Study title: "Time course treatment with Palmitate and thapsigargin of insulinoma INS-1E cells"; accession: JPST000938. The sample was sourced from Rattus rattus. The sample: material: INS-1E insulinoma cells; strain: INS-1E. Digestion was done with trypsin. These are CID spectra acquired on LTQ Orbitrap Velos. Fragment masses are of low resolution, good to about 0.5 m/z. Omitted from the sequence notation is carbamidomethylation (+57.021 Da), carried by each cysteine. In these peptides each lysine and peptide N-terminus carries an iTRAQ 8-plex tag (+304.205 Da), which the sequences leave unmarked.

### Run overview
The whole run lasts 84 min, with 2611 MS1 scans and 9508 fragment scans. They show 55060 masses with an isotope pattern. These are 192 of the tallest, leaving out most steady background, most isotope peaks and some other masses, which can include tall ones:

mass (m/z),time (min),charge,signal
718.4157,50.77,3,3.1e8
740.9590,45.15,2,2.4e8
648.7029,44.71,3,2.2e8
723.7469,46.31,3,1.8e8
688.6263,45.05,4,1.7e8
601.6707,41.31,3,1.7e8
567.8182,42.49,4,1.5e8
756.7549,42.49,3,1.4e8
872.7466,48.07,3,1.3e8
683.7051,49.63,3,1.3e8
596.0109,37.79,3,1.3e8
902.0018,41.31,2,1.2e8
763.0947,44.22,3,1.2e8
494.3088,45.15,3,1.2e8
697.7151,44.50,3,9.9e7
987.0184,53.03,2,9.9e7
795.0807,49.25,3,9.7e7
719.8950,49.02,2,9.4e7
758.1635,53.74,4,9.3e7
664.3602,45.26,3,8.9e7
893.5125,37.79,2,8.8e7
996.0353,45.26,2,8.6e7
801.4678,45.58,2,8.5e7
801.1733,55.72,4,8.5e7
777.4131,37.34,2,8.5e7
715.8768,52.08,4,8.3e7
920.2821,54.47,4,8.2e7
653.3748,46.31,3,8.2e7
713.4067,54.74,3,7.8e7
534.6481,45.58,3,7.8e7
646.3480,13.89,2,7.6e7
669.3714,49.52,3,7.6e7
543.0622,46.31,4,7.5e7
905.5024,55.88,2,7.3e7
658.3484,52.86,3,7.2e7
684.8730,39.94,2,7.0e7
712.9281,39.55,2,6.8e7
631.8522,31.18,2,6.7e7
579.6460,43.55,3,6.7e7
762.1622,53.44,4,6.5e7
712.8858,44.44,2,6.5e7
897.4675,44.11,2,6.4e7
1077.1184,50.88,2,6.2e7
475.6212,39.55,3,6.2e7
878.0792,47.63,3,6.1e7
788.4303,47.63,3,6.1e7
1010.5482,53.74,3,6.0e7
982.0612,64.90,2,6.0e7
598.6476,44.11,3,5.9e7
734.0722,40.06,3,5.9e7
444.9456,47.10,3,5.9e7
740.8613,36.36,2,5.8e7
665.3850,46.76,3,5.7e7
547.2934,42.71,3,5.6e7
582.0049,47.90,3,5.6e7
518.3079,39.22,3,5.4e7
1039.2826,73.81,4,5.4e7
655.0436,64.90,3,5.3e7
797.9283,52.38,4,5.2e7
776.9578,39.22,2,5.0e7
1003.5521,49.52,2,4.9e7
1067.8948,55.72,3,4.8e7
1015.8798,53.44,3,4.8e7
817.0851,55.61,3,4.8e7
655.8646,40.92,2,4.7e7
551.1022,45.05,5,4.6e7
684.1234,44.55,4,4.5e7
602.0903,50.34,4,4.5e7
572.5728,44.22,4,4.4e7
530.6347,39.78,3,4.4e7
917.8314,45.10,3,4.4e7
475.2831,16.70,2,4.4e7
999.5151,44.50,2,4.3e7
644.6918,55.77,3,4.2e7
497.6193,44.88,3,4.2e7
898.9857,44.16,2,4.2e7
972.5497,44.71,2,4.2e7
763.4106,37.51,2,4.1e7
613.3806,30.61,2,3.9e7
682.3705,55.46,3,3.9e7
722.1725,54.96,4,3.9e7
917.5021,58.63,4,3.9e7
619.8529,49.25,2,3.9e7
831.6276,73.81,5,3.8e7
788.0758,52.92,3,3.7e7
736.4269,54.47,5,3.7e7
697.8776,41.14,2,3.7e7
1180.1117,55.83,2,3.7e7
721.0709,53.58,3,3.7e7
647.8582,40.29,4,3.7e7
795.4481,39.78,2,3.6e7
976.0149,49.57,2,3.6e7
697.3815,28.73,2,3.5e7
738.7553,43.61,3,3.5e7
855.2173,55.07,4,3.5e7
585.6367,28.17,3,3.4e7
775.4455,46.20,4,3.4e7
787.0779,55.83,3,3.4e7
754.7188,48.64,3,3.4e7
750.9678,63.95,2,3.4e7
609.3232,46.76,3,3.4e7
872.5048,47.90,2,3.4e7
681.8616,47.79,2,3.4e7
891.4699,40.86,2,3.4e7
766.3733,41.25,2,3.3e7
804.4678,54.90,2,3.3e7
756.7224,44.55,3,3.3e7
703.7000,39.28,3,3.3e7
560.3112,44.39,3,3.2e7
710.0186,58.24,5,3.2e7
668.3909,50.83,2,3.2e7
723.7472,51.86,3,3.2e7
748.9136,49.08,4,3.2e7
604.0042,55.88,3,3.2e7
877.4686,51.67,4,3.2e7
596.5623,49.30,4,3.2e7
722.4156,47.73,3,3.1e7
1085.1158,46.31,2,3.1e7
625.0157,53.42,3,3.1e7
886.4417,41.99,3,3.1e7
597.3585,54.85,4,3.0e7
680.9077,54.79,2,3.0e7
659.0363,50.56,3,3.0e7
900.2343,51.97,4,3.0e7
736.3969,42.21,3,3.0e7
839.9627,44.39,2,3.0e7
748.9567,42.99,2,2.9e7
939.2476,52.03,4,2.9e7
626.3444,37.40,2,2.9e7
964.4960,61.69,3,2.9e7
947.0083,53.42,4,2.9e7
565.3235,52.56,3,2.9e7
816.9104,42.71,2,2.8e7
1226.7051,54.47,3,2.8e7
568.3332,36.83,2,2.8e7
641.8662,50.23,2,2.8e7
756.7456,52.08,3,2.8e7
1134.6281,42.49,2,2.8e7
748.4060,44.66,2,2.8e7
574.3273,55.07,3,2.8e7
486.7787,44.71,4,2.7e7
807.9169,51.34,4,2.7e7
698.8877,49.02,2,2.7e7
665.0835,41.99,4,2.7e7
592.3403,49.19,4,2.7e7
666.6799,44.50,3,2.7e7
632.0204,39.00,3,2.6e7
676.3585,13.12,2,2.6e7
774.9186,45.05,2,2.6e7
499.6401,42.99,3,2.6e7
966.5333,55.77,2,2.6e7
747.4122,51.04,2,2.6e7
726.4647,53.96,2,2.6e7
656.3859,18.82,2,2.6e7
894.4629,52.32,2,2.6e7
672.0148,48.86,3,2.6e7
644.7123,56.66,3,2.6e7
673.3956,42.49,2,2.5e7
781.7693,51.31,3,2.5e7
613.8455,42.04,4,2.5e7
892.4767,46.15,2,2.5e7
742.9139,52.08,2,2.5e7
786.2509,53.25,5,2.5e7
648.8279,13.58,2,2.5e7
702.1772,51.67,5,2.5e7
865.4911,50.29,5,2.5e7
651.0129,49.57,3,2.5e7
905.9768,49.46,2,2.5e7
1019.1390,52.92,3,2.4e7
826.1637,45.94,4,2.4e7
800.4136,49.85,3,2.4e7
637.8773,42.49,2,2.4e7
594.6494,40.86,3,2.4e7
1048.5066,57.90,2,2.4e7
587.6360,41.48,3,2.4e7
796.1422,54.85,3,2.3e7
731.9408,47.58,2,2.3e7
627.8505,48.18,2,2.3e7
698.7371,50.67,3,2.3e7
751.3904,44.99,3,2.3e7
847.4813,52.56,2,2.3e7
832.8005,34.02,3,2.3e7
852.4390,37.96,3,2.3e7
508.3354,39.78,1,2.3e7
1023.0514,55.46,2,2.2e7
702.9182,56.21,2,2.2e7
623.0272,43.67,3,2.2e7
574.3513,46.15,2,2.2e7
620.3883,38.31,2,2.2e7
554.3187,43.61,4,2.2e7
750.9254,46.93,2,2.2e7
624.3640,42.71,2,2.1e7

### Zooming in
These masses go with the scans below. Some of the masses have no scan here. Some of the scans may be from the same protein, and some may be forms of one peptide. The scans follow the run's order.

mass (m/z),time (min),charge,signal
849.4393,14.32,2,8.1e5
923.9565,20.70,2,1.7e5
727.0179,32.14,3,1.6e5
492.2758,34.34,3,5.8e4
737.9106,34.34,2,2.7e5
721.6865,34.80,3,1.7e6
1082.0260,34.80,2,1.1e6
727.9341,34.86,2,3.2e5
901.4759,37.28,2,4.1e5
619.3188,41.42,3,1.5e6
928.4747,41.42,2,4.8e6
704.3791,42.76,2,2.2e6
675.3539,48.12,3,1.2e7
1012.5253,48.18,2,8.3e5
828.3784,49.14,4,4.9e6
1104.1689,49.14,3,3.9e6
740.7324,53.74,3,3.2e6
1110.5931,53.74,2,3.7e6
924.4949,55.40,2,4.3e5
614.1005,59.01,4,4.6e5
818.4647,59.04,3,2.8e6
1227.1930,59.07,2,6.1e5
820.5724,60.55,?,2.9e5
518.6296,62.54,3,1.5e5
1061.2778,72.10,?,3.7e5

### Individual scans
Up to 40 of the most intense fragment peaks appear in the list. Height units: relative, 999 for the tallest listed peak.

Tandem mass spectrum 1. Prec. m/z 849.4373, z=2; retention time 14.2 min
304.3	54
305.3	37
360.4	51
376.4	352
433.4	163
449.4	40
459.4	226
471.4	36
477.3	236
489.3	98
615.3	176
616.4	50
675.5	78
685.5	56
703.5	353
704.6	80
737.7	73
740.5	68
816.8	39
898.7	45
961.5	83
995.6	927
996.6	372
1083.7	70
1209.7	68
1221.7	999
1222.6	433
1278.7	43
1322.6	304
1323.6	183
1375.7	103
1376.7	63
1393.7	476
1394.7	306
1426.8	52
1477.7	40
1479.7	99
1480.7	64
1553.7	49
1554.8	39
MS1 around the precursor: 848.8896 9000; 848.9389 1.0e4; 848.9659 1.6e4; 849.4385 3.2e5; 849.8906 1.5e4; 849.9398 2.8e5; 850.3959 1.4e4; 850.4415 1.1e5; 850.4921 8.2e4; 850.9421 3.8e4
Interpreted peaks:
ion	m/z
y4	471.4
y6 +SG	615.3
y9 +GPE	898.7
y10 +P	995.6
y12 +PE	1221.7
y13 +T	1322.6
b1 +A	376.4
b2 +T	477.3
b4 +PE	703.5
b8	1083.7
b12	1426.8
y10-H2O^2+	489.3
b2-H2O	459.4
b4-H2O	685.5
b10-H2O	1209.7
a2	449.4
a4	675.5
y6 isotope	616.4
b4 isotope	704.6
y10 isotope	996.6
y12 isotope	1222.6
y13 isotope	1323.6
Peptide candidates:
1. ATPEPGPESGQAPR	0.99

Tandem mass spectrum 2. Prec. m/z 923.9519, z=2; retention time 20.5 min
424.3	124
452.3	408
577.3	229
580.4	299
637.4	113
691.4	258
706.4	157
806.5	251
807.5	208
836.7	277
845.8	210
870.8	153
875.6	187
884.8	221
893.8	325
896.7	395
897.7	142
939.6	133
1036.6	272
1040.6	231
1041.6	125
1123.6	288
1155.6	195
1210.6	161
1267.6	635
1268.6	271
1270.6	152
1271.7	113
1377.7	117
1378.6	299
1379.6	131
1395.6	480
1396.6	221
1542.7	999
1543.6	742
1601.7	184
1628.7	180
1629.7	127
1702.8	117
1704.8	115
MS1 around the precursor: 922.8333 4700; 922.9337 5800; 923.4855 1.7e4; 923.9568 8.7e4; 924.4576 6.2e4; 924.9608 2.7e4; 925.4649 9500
Interpreted peaks:
ion	m/z
y5	577.3
y10	1036.6
y11 +S	1123.6
y12 +S	1210.6
y13 +G	1267.6
y14 +Q	1395.6
b1 +F	452.3
b2 +Q	580.4
b3 +G	637.4
b7	939.6
b8 +T	1040.6
b10 +TE	1270.6
b13 +TTE	1601.7
y14-H2O	1377.7
y14-NH3	1378.6
a1	424.3
b4-H2O or y6	706.4
b8 isotope	1041.6
y13 isotope	1268.6
b10 isotope	1271.7
y14-NH3 isotope	1379.6
y14 isotope	1396.6
Peptide candidates:
1. FQGSSGATTETTEAR	0.99

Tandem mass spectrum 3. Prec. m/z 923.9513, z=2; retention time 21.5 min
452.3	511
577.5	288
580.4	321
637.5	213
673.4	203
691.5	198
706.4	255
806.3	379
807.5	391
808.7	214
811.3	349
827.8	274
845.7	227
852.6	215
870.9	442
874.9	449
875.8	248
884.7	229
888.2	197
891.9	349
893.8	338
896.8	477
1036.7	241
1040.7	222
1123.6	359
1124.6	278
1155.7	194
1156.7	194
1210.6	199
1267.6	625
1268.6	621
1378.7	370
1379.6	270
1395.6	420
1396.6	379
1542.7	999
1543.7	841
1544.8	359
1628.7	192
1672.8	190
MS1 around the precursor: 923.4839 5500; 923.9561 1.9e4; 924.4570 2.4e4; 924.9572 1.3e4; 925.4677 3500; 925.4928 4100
The same precursor as scan 2. Recurring here: that scan's b3, b8, y5, y10, y11, y12, y13 and y14.
Interpreted peaks:
ion	m/z
y5	577.5
y7 +TE	807.5
y10 +GAT	1036.7
y11 +S	1123.6
y12 +S	1210.6
y13 +G	1267.6
y14 +Q	1395.6
b1 +F	452.3
b2 +Q	580.4
b3 +G	637.5
b5 +SS	811.3
b8 +GAT	1040.7
b14	1672.8
y6 or b4-H2O	706.4
y13 isotope	1268.6
y14 isotope	1396.6
Peptide candidates:
1. FQGSSGATTETTEAR	0.99

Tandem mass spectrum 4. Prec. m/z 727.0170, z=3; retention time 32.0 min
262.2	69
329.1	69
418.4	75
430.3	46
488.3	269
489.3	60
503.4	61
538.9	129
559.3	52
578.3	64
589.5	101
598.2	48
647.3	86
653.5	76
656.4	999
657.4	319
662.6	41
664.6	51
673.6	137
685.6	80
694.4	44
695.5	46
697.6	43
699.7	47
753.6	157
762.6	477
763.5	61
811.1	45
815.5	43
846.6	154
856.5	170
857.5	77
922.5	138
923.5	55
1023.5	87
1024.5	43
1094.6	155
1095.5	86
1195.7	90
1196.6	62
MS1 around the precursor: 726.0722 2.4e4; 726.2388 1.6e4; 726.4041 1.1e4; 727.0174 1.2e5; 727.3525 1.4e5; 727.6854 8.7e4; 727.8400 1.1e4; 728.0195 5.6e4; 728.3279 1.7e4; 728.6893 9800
Interpreted peaks:
ion	m/z
y2 +SR	262.2
y4 +PE	488.3
y5 +A	559.3
y6 +P	656.4
y8 +EA	856.5
b1 +L	418.4
b2 +C	578.3
b5 +CP[Oxidation]A	922.5
b6 +T	1023.5
b7 +A	1094.6
b8 +T	1195.7
b9^2+ +Q	662.6
b11^2+ +EA	762.6
b12^2+ +P	811.1
b13^2+ +A	846.6
b8-H2O^2+	589.5
b9-H2O^2+	653.5
b11-H2O^2+	753.6
y4 isotope	489.3
y6 isotope	657.4
y8 isotope	857.5
b5 isotope	923.5
b6 isotope	1024.5
b7 isotope	1095.5
b8 isotope	1196.6
Peptide candidates:
1. LCCP[Oxidation]ATATQEAPAPESR	0.75

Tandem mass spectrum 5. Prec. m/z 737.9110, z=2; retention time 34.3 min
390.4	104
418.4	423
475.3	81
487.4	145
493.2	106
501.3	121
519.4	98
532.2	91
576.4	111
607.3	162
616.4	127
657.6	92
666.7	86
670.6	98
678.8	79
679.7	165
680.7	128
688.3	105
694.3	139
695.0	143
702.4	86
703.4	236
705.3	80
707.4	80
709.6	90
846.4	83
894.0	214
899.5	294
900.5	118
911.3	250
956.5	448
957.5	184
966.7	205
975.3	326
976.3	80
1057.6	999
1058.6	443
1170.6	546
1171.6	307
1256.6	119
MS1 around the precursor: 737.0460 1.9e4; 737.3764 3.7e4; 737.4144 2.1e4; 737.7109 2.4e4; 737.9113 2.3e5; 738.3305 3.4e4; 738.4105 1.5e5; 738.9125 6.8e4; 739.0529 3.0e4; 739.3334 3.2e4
Interpreted peaks:
ion	m/z
y5	487.4
y6 +E	616.4
y9 +PGE	899.5
y10 +G	956.5
y11 +T	1057.6
b1 +I	418.4
b2 +T	519.4
b3 +G	576.4
b2-H2O	501.3
a1	390.4
a5	702.4
y9 isotope	900.5
y10 isotope	957.5
y11 isotope	1058.6
Peptide candidates:
1. ITGPGEEAAAVR	0.90

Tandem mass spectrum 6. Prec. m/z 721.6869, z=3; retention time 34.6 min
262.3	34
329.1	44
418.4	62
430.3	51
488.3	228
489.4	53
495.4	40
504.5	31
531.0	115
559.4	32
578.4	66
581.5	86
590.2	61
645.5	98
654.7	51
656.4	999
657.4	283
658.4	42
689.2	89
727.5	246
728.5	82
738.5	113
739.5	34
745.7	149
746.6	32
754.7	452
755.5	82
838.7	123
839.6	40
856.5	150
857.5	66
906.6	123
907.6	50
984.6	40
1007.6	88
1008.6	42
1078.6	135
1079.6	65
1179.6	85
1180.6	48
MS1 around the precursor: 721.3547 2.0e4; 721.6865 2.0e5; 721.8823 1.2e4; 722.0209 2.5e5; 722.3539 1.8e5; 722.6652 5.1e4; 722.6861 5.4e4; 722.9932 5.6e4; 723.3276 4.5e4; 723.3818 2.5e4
Interpreted peaks:
ion	m/z
y2 +SR	262.3
y4 +PE	488.3
y5 +A	559.4
y6 +P	656.4
y7 +A	727.5
y8 +E	856.5
y9 +Q	984.6
b1 +L	418.4
b2 +C	578.4
b3 +C	738.5
b5 +PA	906.6
b6 +T	1007.6
b7 +A	1078.6
b8 +T	1179.6
b9^2+ +Q	654.7
b11^2+ +EA	754.7
b13^2+ +PA	838.7
b8-H2O^2+	581.5
b9-H2O^2+	645.5
b11-H2O^2+	745.7
y4 isotope	489.4
y6 isotope	657.4
y7 isotope	728.5
b3 isotope	739.5
y8 isotope	857.5
b5 isotope	907.6
b6 isotope	1008.6
b7 isotope	1079.6
b8 isotope	1180.6
Peptide candidates:
1. LCCPATATQEAPAPESR	0.99

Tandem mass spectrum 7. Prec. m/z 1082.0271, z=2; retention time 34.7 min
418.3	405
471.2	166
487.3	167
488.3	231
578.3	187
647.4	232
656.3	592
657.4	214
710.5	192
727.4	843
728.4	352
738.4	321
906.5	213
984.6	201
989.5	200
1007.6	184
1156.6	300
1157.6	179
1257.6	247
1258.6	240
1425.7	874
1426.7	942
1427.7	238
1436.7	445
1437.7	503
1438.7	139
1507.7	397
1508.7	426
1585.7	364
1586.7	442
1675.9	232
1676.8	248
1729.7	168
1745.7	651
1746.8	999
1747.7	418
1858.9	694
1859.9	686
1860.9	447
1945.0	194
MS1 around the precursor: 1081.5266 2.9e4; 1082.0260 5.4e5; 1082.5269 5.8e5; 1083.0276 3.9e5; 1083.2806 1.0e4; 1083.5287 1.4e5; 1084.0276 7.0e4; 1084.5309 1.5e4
Same neutral mass as scan 6, in a different charge state and at about the same time. The peaks in common include scan 6's b2, b3, b5, b6, y4, y6, y7 and y9.
Interpreted peaks:
ion	m/z
y4	488.3
y6 +PA	656.3
y7 +A	727.4
y9 +QE	984.6
y11 +AT	1156.6
y12 +T	1257.6
y14 +PA	1425.7
y15 +C	1585.7
y16 +C	1745.7
b1 +L	418.3
b2 +C	578.3
b3 +C	738.4
b5 +PA	906.5
b6 +T	1007.6
b10	1436.7
b11 +A	1507.7
b13 +PA	1675.9
y4-NH3	471.2
b6-H2O	989.5
b12-H2O	1586.7
a3 or y7-NH3	710.5
y6 isotope	657.4
y7 isotope	728.4
y11 isotope	1157.6
y12 isotope	1258.6
y14 isotope	1426.7
b11 isotope	1508.7
b13 isotope	1676.8
Peptide candidates:
1. LCCPATATQEAPAPESR	0.99

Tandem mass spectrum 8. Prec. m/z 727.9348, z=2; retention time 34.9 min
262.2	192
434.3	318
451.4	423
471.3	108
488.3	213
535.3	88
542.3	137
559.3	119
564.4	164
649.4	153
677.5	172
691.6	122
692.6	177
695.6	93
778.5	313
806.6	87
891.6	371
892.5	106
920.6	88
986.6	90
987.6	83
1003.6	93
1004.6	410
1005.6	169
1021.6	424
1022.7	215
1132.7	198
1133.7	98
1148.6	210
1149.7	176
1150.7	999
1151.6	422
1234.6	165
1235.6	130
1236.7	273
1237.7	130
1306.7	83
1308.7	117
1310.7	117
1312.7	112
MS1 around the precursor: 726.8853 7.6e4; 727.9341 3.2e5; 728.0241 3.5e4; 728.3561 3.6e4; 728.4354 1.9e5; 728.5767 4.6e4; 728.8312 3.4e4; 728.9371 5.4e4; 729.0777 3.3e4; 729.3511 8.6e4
Interpreted peaks:
ion	m/z
y1 +K	451.4
y2 +L	564.4
y3 +L	677.5
y4 +E	806.6
y5 +N	920.6
y6 +T	1021.6
b1 +E	434.3
b2 +T	535.3
b3 +N	649.4
b4 +E	778.5
b5 +L	891.6
b6 +L	1004.6
y6-H2O	1003.6
b6-H2O	986.6
b5 isotope	892.5
b6 isotope	1005.6
y6 isotope	1022.7
Peptide candidates:
1. ETNELLK	0.95

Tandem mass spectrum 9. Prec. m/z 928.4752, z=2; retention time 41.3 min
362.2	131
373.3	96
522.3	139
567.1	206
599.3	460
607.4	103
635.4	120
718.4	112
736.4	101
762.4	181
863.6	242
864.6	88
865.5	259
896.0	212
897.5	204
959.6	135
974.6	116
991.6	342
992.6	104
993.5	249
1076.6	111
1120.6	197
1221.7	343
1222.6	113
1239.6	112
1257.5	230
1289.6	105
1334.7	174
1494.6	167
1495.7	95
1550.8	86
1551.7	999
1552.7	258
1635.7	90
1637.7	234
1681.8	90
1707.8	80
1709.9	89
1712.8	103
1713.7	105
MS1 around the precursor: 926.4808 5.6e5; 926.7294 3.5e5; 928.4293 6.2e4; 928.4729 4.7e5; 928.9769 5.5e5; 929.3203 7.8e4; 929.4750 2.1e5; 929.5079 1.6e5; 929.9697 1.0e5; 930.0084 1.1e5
Interpreted peaks:
ion	m/z
y3 +VVR	373.3
y5 +PE	599.3
y6 +Y	762.4
y7 +T	863.6
y8 +Q	991.6
y9 +E	1120.6
y10 +T	1221.7
y11 +L	1334.7
y12 +C	1494.6
b1 +G	362.2
b2 +C	522.3
b3 +L	635.4
b4 +T	736.4
b5 +E	865.5
b6 +Q	993.5
b8 +TY	1257.5
b12	1681.8
b4-H2O	718.4
b7-H2O	1076.6
b8-H2O	1239.6
a3	607.4
y7 isotope	864.6
y8 isotope	992.6
y10 isotope	1222.6
y12 isotope	1495.7
Peptide candidates:
1. GCLTEQTYPEVVR	0.99

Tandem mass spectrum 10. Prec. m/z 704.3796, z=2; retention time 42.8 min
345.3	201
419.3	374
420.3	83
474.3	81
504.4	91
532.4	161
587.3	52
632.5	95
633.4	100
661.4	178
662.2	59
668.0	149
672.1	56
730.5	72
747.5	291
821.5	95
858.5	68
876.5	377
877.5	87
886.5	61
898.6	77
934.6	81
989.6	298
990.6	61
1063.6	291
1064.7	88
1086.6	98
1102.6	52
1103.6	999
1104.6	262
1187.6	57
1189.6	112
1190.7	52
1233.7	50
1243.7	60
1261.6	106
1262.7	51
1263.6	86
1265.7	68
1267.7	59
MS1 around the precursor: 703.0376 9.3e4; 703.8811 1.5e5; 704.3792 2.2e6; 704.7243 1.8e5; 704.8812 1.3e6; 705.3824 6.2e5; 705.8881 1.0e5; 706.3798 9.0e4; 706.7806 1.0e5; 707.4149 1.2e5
Interpreted peaks:
ion	m/z
y3 +LGR	345.3
y4 +E	474.3
y5 +I	587.3
y6 +C	747.5
y7 +E	876.5
y8 +I	989.6
b1 +N	419.3
b2 +I	532.4
b3 +E	661.4
b4 +C	821.5
b5 +I	934.6
b6 +E	1063.6
b8 +LG	1233.7
y6-NH3	730.5
y7-H2O	858.5
a2	504.4
a3	633.4
b1 isotope	420.3
b3 isotope	662.2
y7 isotope	877.5
y8 isotope	990.6
b6 isotope	1064.7
Peptide candidates:
1. NIECIELGR	0.99

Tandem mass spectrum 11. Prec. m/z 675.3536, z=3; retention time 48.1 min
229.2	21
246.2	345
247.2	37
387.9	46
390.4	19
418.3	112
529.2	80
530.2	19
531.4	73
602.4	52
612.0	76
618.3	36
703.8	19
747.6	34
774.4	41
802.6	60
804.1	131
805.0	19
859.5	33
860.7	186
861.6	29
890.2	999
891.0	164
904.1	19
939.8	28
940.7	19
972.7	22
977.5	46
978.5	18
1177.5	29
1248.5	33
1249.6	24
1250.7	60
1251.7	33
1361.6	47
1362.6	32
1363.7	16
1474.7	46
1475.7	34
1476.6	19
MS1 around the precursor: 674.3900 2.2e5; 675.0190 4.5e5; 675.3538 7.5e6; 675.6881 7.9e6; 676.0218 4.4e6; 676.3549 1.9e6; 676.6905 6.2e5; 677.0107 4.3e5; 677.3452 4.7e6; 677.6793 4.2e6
Interpreted peaks:
ion	m/z
y2 +AR	246.2
y5 +PCD	618.3
y6 +R	774.4
y6^2+	387.9
y10^2+	612.0
y13^2+ +AAE	747.6
y14^2+ +L	804.1
b1 +L	418.3
b2 +L	531.4
b3 +A	602.4
b5 +AE	802.6
b6 +G	859.5
b7 +L	972.7
b9 +YD	1250.7
b13^2+	890.2
y2-NH3	229.2
b9 isotope	1251.7
Peptide candidates:
1. LLAAEGLYDRPCDAR	0.99

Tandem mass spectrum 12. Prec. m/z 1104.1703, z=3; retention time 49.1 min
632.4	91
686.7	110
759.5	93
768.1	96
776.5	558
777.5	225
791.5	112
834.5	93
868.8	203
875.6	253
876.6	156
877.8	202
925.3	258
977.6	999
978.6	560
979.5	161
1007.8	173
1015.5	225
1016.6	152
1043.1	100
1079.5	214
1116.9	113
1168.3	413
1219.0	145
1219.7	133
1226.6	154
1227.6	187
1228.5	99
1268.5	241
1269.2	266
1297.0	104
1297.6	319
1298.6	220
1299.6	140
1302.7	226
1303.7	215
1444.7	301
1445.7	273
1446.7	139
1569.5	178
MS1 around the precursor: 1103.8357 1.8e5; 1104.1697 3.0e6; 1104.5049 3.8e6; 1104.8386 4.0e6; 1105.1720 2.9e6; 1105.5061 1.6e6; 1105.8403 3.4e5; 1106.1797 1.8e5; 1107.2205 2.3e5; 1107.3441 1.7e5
Interpreted peaks:
ion	m/z
y6	632.4
y8 +GS	776.5
y9 +V	875.6
y11 +GM[Oxidation]	1079.5
y12 +M[Oxidation]	1226.6
y13 +A	1297.6
y14 +F	1444.7
b4	791.5
b6 +AD	977.6
b9 +PEV	1302.7
b13^2+	877.8
b15^2+ +IF	1007.8
b16^2+ +A	1043.1
b17^2+ +M[Oxidation]	1116.9
b19^2+ +GM[Oxidation]	1219.0
b20^2+ +V	1268.5
b21^2+ +G	1297.0
y8-NH3	759.5
y8 isotope	777.5
y9 isotope	876.6
b6 isotope	978.6
y13 isotope	1298.6
b9 isotope	1303.7
y14 isotope	1445.7
Peptide candidates:
1. FSHDADPEVSYNSIFAM[Oxidation]GM[Oxidation]VGSGTNNAR	0.90

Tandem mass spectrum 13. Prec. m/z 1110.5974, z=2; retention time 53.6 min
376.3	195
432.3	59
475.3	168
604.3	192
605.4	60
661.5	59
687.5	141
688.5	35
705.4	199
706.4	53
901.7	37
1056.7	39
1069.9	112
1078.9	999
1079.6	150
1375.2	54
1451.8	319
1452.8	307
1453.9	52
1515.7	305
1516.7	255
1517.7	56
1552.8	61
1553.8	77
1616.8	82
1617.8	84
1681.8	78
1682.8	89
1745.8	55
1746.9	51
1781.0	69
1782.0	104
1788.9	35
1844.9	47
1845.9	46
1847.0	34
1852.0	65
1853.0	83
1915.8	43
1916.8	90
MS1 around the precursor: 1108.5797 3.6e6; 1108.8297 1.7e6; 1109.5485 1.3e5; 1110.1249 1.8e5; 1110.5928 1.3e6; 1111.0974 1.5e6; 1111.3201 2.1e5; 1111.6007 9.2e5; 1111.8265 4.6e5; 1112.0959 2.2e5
Interpreted peaks:
ion	m/z
y4	432.3
y12^2+	661.5
y14 +PP	1515.7
y15 +T	1616.8
y16 +E	1745.8
y17 +V	1844.9
b1 +A	376.3
b2 +V	475.3
b3 +E	604.3
b4 +T	705.4
b14	1788.9
b15 +G	1845.9
b4-H2O	687.5
b3 isotope	605.4
b4-H2O isotope	688.5
b4 isotope	706.4
y14 isotope	1516.7
y15 isotope	1617.8
y16 isotope	1746.9
b15 isotope	1847.0
Peptide candidates:
1. AVETPPM[Oxidation]SSVNLLEGLSR	0.90

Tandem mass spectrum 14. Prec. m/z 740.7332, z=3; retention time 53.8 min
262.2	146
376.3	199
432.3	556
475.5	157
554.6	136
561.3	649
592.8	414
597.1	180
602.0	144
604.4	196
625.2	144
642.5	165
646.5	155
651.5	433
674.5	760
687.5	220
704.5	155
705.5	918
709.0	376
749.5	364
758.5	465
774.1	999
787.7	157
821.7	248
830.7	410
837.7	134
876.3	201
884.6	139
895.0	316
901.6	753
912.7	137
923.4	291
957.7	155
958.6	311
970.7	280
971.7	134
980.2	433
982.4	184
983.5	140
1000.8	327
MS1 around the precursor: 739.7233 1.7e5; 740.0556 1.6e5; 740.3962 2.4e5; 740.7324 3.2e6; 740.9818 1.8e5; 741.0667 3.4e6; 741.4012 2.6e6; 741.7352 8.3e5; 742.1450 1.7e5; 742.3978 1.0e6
Same neutral mass as scan 13, in a different charge state and at about the same time. The peaks in common include scan 13's b1, b2, b3, b4 and y4.
Interpreted peaks:
ion	m/z
y2 +SR	262.2
y4 +GL	432.3
y5 +E	561.3
y6 +L	674.5
y7 +L	787.7
y8 +N	901.6
y14^2+	758.5
b1 +A	376.3
b2 +V	475.5
b3 +E	604.4
b4 +T	705.5
b12^2+	774.1
b13^2+ +L	830.7
b14^2+ +E	895.0
b16^2+ +GL	980.2
y8-NH3	884.6
b4-H2O	687.5
b9-H2O^2+	602.0
b10-H2O^2+	651.5
b13-H2O^2+	821.7
b15^2+ or y17^2+	923.4
Peptide candidates:
1. AVETPPM[Oxidation]SSVNLLEGLSR	0.99

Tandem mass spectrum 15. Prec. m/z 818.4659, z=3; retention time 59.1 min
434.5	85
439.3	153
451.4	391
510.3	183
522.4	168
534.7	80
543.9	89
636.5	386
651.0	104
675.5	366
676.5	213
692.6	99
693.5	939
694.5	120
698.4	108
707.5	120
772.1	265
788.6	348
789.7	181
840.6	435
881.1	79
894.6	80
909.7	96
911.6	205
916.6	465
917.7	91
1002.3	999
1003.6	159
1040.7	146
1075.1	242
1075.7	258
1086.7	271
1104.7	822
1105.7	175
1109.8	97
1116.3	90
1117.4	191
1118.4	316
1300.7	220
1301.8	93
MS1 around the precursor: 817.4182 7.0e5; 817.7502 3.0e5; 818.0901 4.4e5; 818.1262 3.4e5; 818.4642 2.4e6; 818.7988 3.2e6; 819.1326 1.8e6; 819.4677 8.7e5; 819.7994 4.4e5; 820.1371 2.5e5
Interpreted peaks:
ion	m/z
y1 +K	451.4
y2 +A	522.4
y3 +N	636.5
y4 +G	693.5
y5 +F	840.6
y6 +A	911.6
y7 +E	1040.7
b4	788.6
b5 +Q	916.6
b6 +S	1003.6
b7 +T	1104.7
b9 +PV	1300.7
b9^2+	651.0
b10^2+ +L	707.5
b11^2+ +E	772.1
b14^2+ +AFG	909.7
b16^2+ +NA	1002.3
y6-NH3	894.6
b7-H2O	1086.7
b3 or y10^2+	675.5
y4 isotope	694.5
b4 isotope	789.7
b5 isotope	917.7
b7 isotope	1105.7
b9 isotope	1301.8
Peptide candidates:
1. EQLLQSTPVLEAFGNAK	0.99

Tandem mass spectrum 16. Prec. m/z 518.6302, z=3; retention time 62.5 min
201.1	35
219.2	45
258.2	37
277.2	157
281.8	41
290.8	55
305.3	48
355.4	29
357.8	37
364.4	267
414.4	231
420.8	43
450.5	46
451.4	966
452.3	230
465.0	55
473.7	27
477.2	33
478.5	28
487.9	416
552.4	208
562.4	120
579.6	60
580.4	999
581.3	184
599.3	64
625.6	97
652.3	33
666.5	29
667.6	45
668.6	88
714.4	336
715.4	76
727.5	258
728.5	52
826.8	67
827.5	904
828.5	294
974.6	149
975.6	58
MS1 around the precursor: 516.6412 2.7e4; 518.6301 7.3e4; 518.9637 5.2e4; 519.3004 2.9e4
Interpreted peaks:
ion	m/z
y1 +K	451.4
y2 +E	580.4
y2^2+	290.8
y3 +F	727.5
y3^2+	364.4
y4^2+ +L	420.8
y5^2+ +D	478.5
b2 +FF	599.3
b3 +D	714.4
b4 +L	827.5
b4^2+	414.4
b5 +F	974.6
b5^2+	487.9
y2-H2O	562.4
b3 isotope	715.4
y3 isotope	728.5
b4 isotope	828.5
b5 isotope	975.6
Peptide candidates:
1. FFDLFEK	0.99

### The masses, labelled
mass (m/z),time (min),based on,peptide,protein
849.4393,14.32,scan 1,ATPEPGPESGQAPR,C2cd4c
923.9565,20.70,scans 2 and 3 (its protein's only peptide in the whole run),FQGSSGATTETTEAR,Setd1a (rests on one peptide)
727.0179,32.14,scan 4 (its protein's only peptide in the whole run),LCCP[Oxidation]ATATQEAPAPESR (uncertain),"Zfp428, if the peptide is right (rests on one peptide)"
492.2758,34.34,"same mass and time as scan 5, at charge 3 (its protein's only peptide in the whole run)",ITGPGEEAAAVR,Leng9 (rests on one peptide)
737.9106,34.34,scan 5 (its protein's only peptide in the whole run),ITGPGEEAAAVR,Leng9 (rests on one peptide)
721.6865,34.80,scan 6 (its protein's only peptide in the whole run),LCCPATATQEAPAPESR,Zfp428 (rests on one peptide)
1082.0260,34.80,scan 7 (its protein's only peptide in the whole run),LCCPATATQEAPAPESR,Zfp428 (rests on one peptide)
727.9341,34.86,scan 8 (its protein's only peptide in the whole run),ETNELLK,Stx12 (rests on one peptide)
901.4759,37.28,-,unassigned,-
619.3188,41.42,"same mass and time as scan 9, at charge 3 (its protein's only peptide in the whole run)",GCLTEQTYPEVVR,Ppp2r5e (rests on one peptide)
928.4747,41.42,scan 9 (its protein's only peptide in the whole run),GCLTEQTYPEVVR,Ppp2r5e (rests on one peptide)
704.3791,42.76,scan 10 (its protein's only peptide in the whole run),NIECIELGR,Kat5 (rests on one peptide)
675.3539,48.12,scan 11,LLAAEGLYDRPCDAR,C2cd4c
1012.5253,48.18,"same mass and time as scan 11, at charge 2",LLAAEGLYDRPCDAR,C2cd4c
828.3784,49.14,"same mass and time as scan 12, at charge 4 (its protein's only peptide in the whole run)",FSHDADPEVSYNSIFAM[Oxidation]GM[Oxidation]VGSGTNNAR,Psmd2 (rests on one peptide)
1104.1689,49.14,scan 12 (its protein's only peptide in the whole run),FSHDADPEVSYNSIFAM[Oxidation]GM[Oxidation]VGSGTNNAR,Psmd2 (rests on one peptide)
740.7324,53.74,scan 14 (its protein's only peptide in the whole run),AVETPPM[Oxidation]SSVNLLEGLSR,Gapvd1 (rests on one peptide)
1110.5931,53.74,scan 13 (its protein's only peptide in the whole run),AVETPPM[Oxidation]SSVNLLEGLSR,Gapvd1 (rests on one peptide)
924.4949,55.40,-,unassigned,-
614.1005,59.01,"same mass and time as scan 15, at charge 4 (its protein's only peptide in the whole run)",EQLLQSTPVLEAFGNAK,Myo1b (rests on one peptide)
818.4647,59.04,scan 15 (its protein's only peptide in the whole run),EQLLQSTPVLEAFGNAK,Myo1b (rests on one peptide)
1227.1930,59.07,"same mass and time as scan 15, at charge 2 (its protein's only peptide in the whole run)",EQLLQSTPVLEAFGNAK,Myo1b (rests on one peptide)
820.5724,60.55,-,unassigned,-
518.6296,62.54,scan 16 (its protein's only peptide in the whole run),FFDLFEK,Ppip5k2 (rests on one peptide)
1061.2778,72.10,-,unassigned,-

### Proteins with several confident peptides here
- Scans 1 and 11: 2 peptides of C2 calcium-dependent domain containing 4C (C2cd4c, A0ABK0LDH7, Rattus norvegicus). These scans cover residues 284-297 and 327-341 of its 422 residues.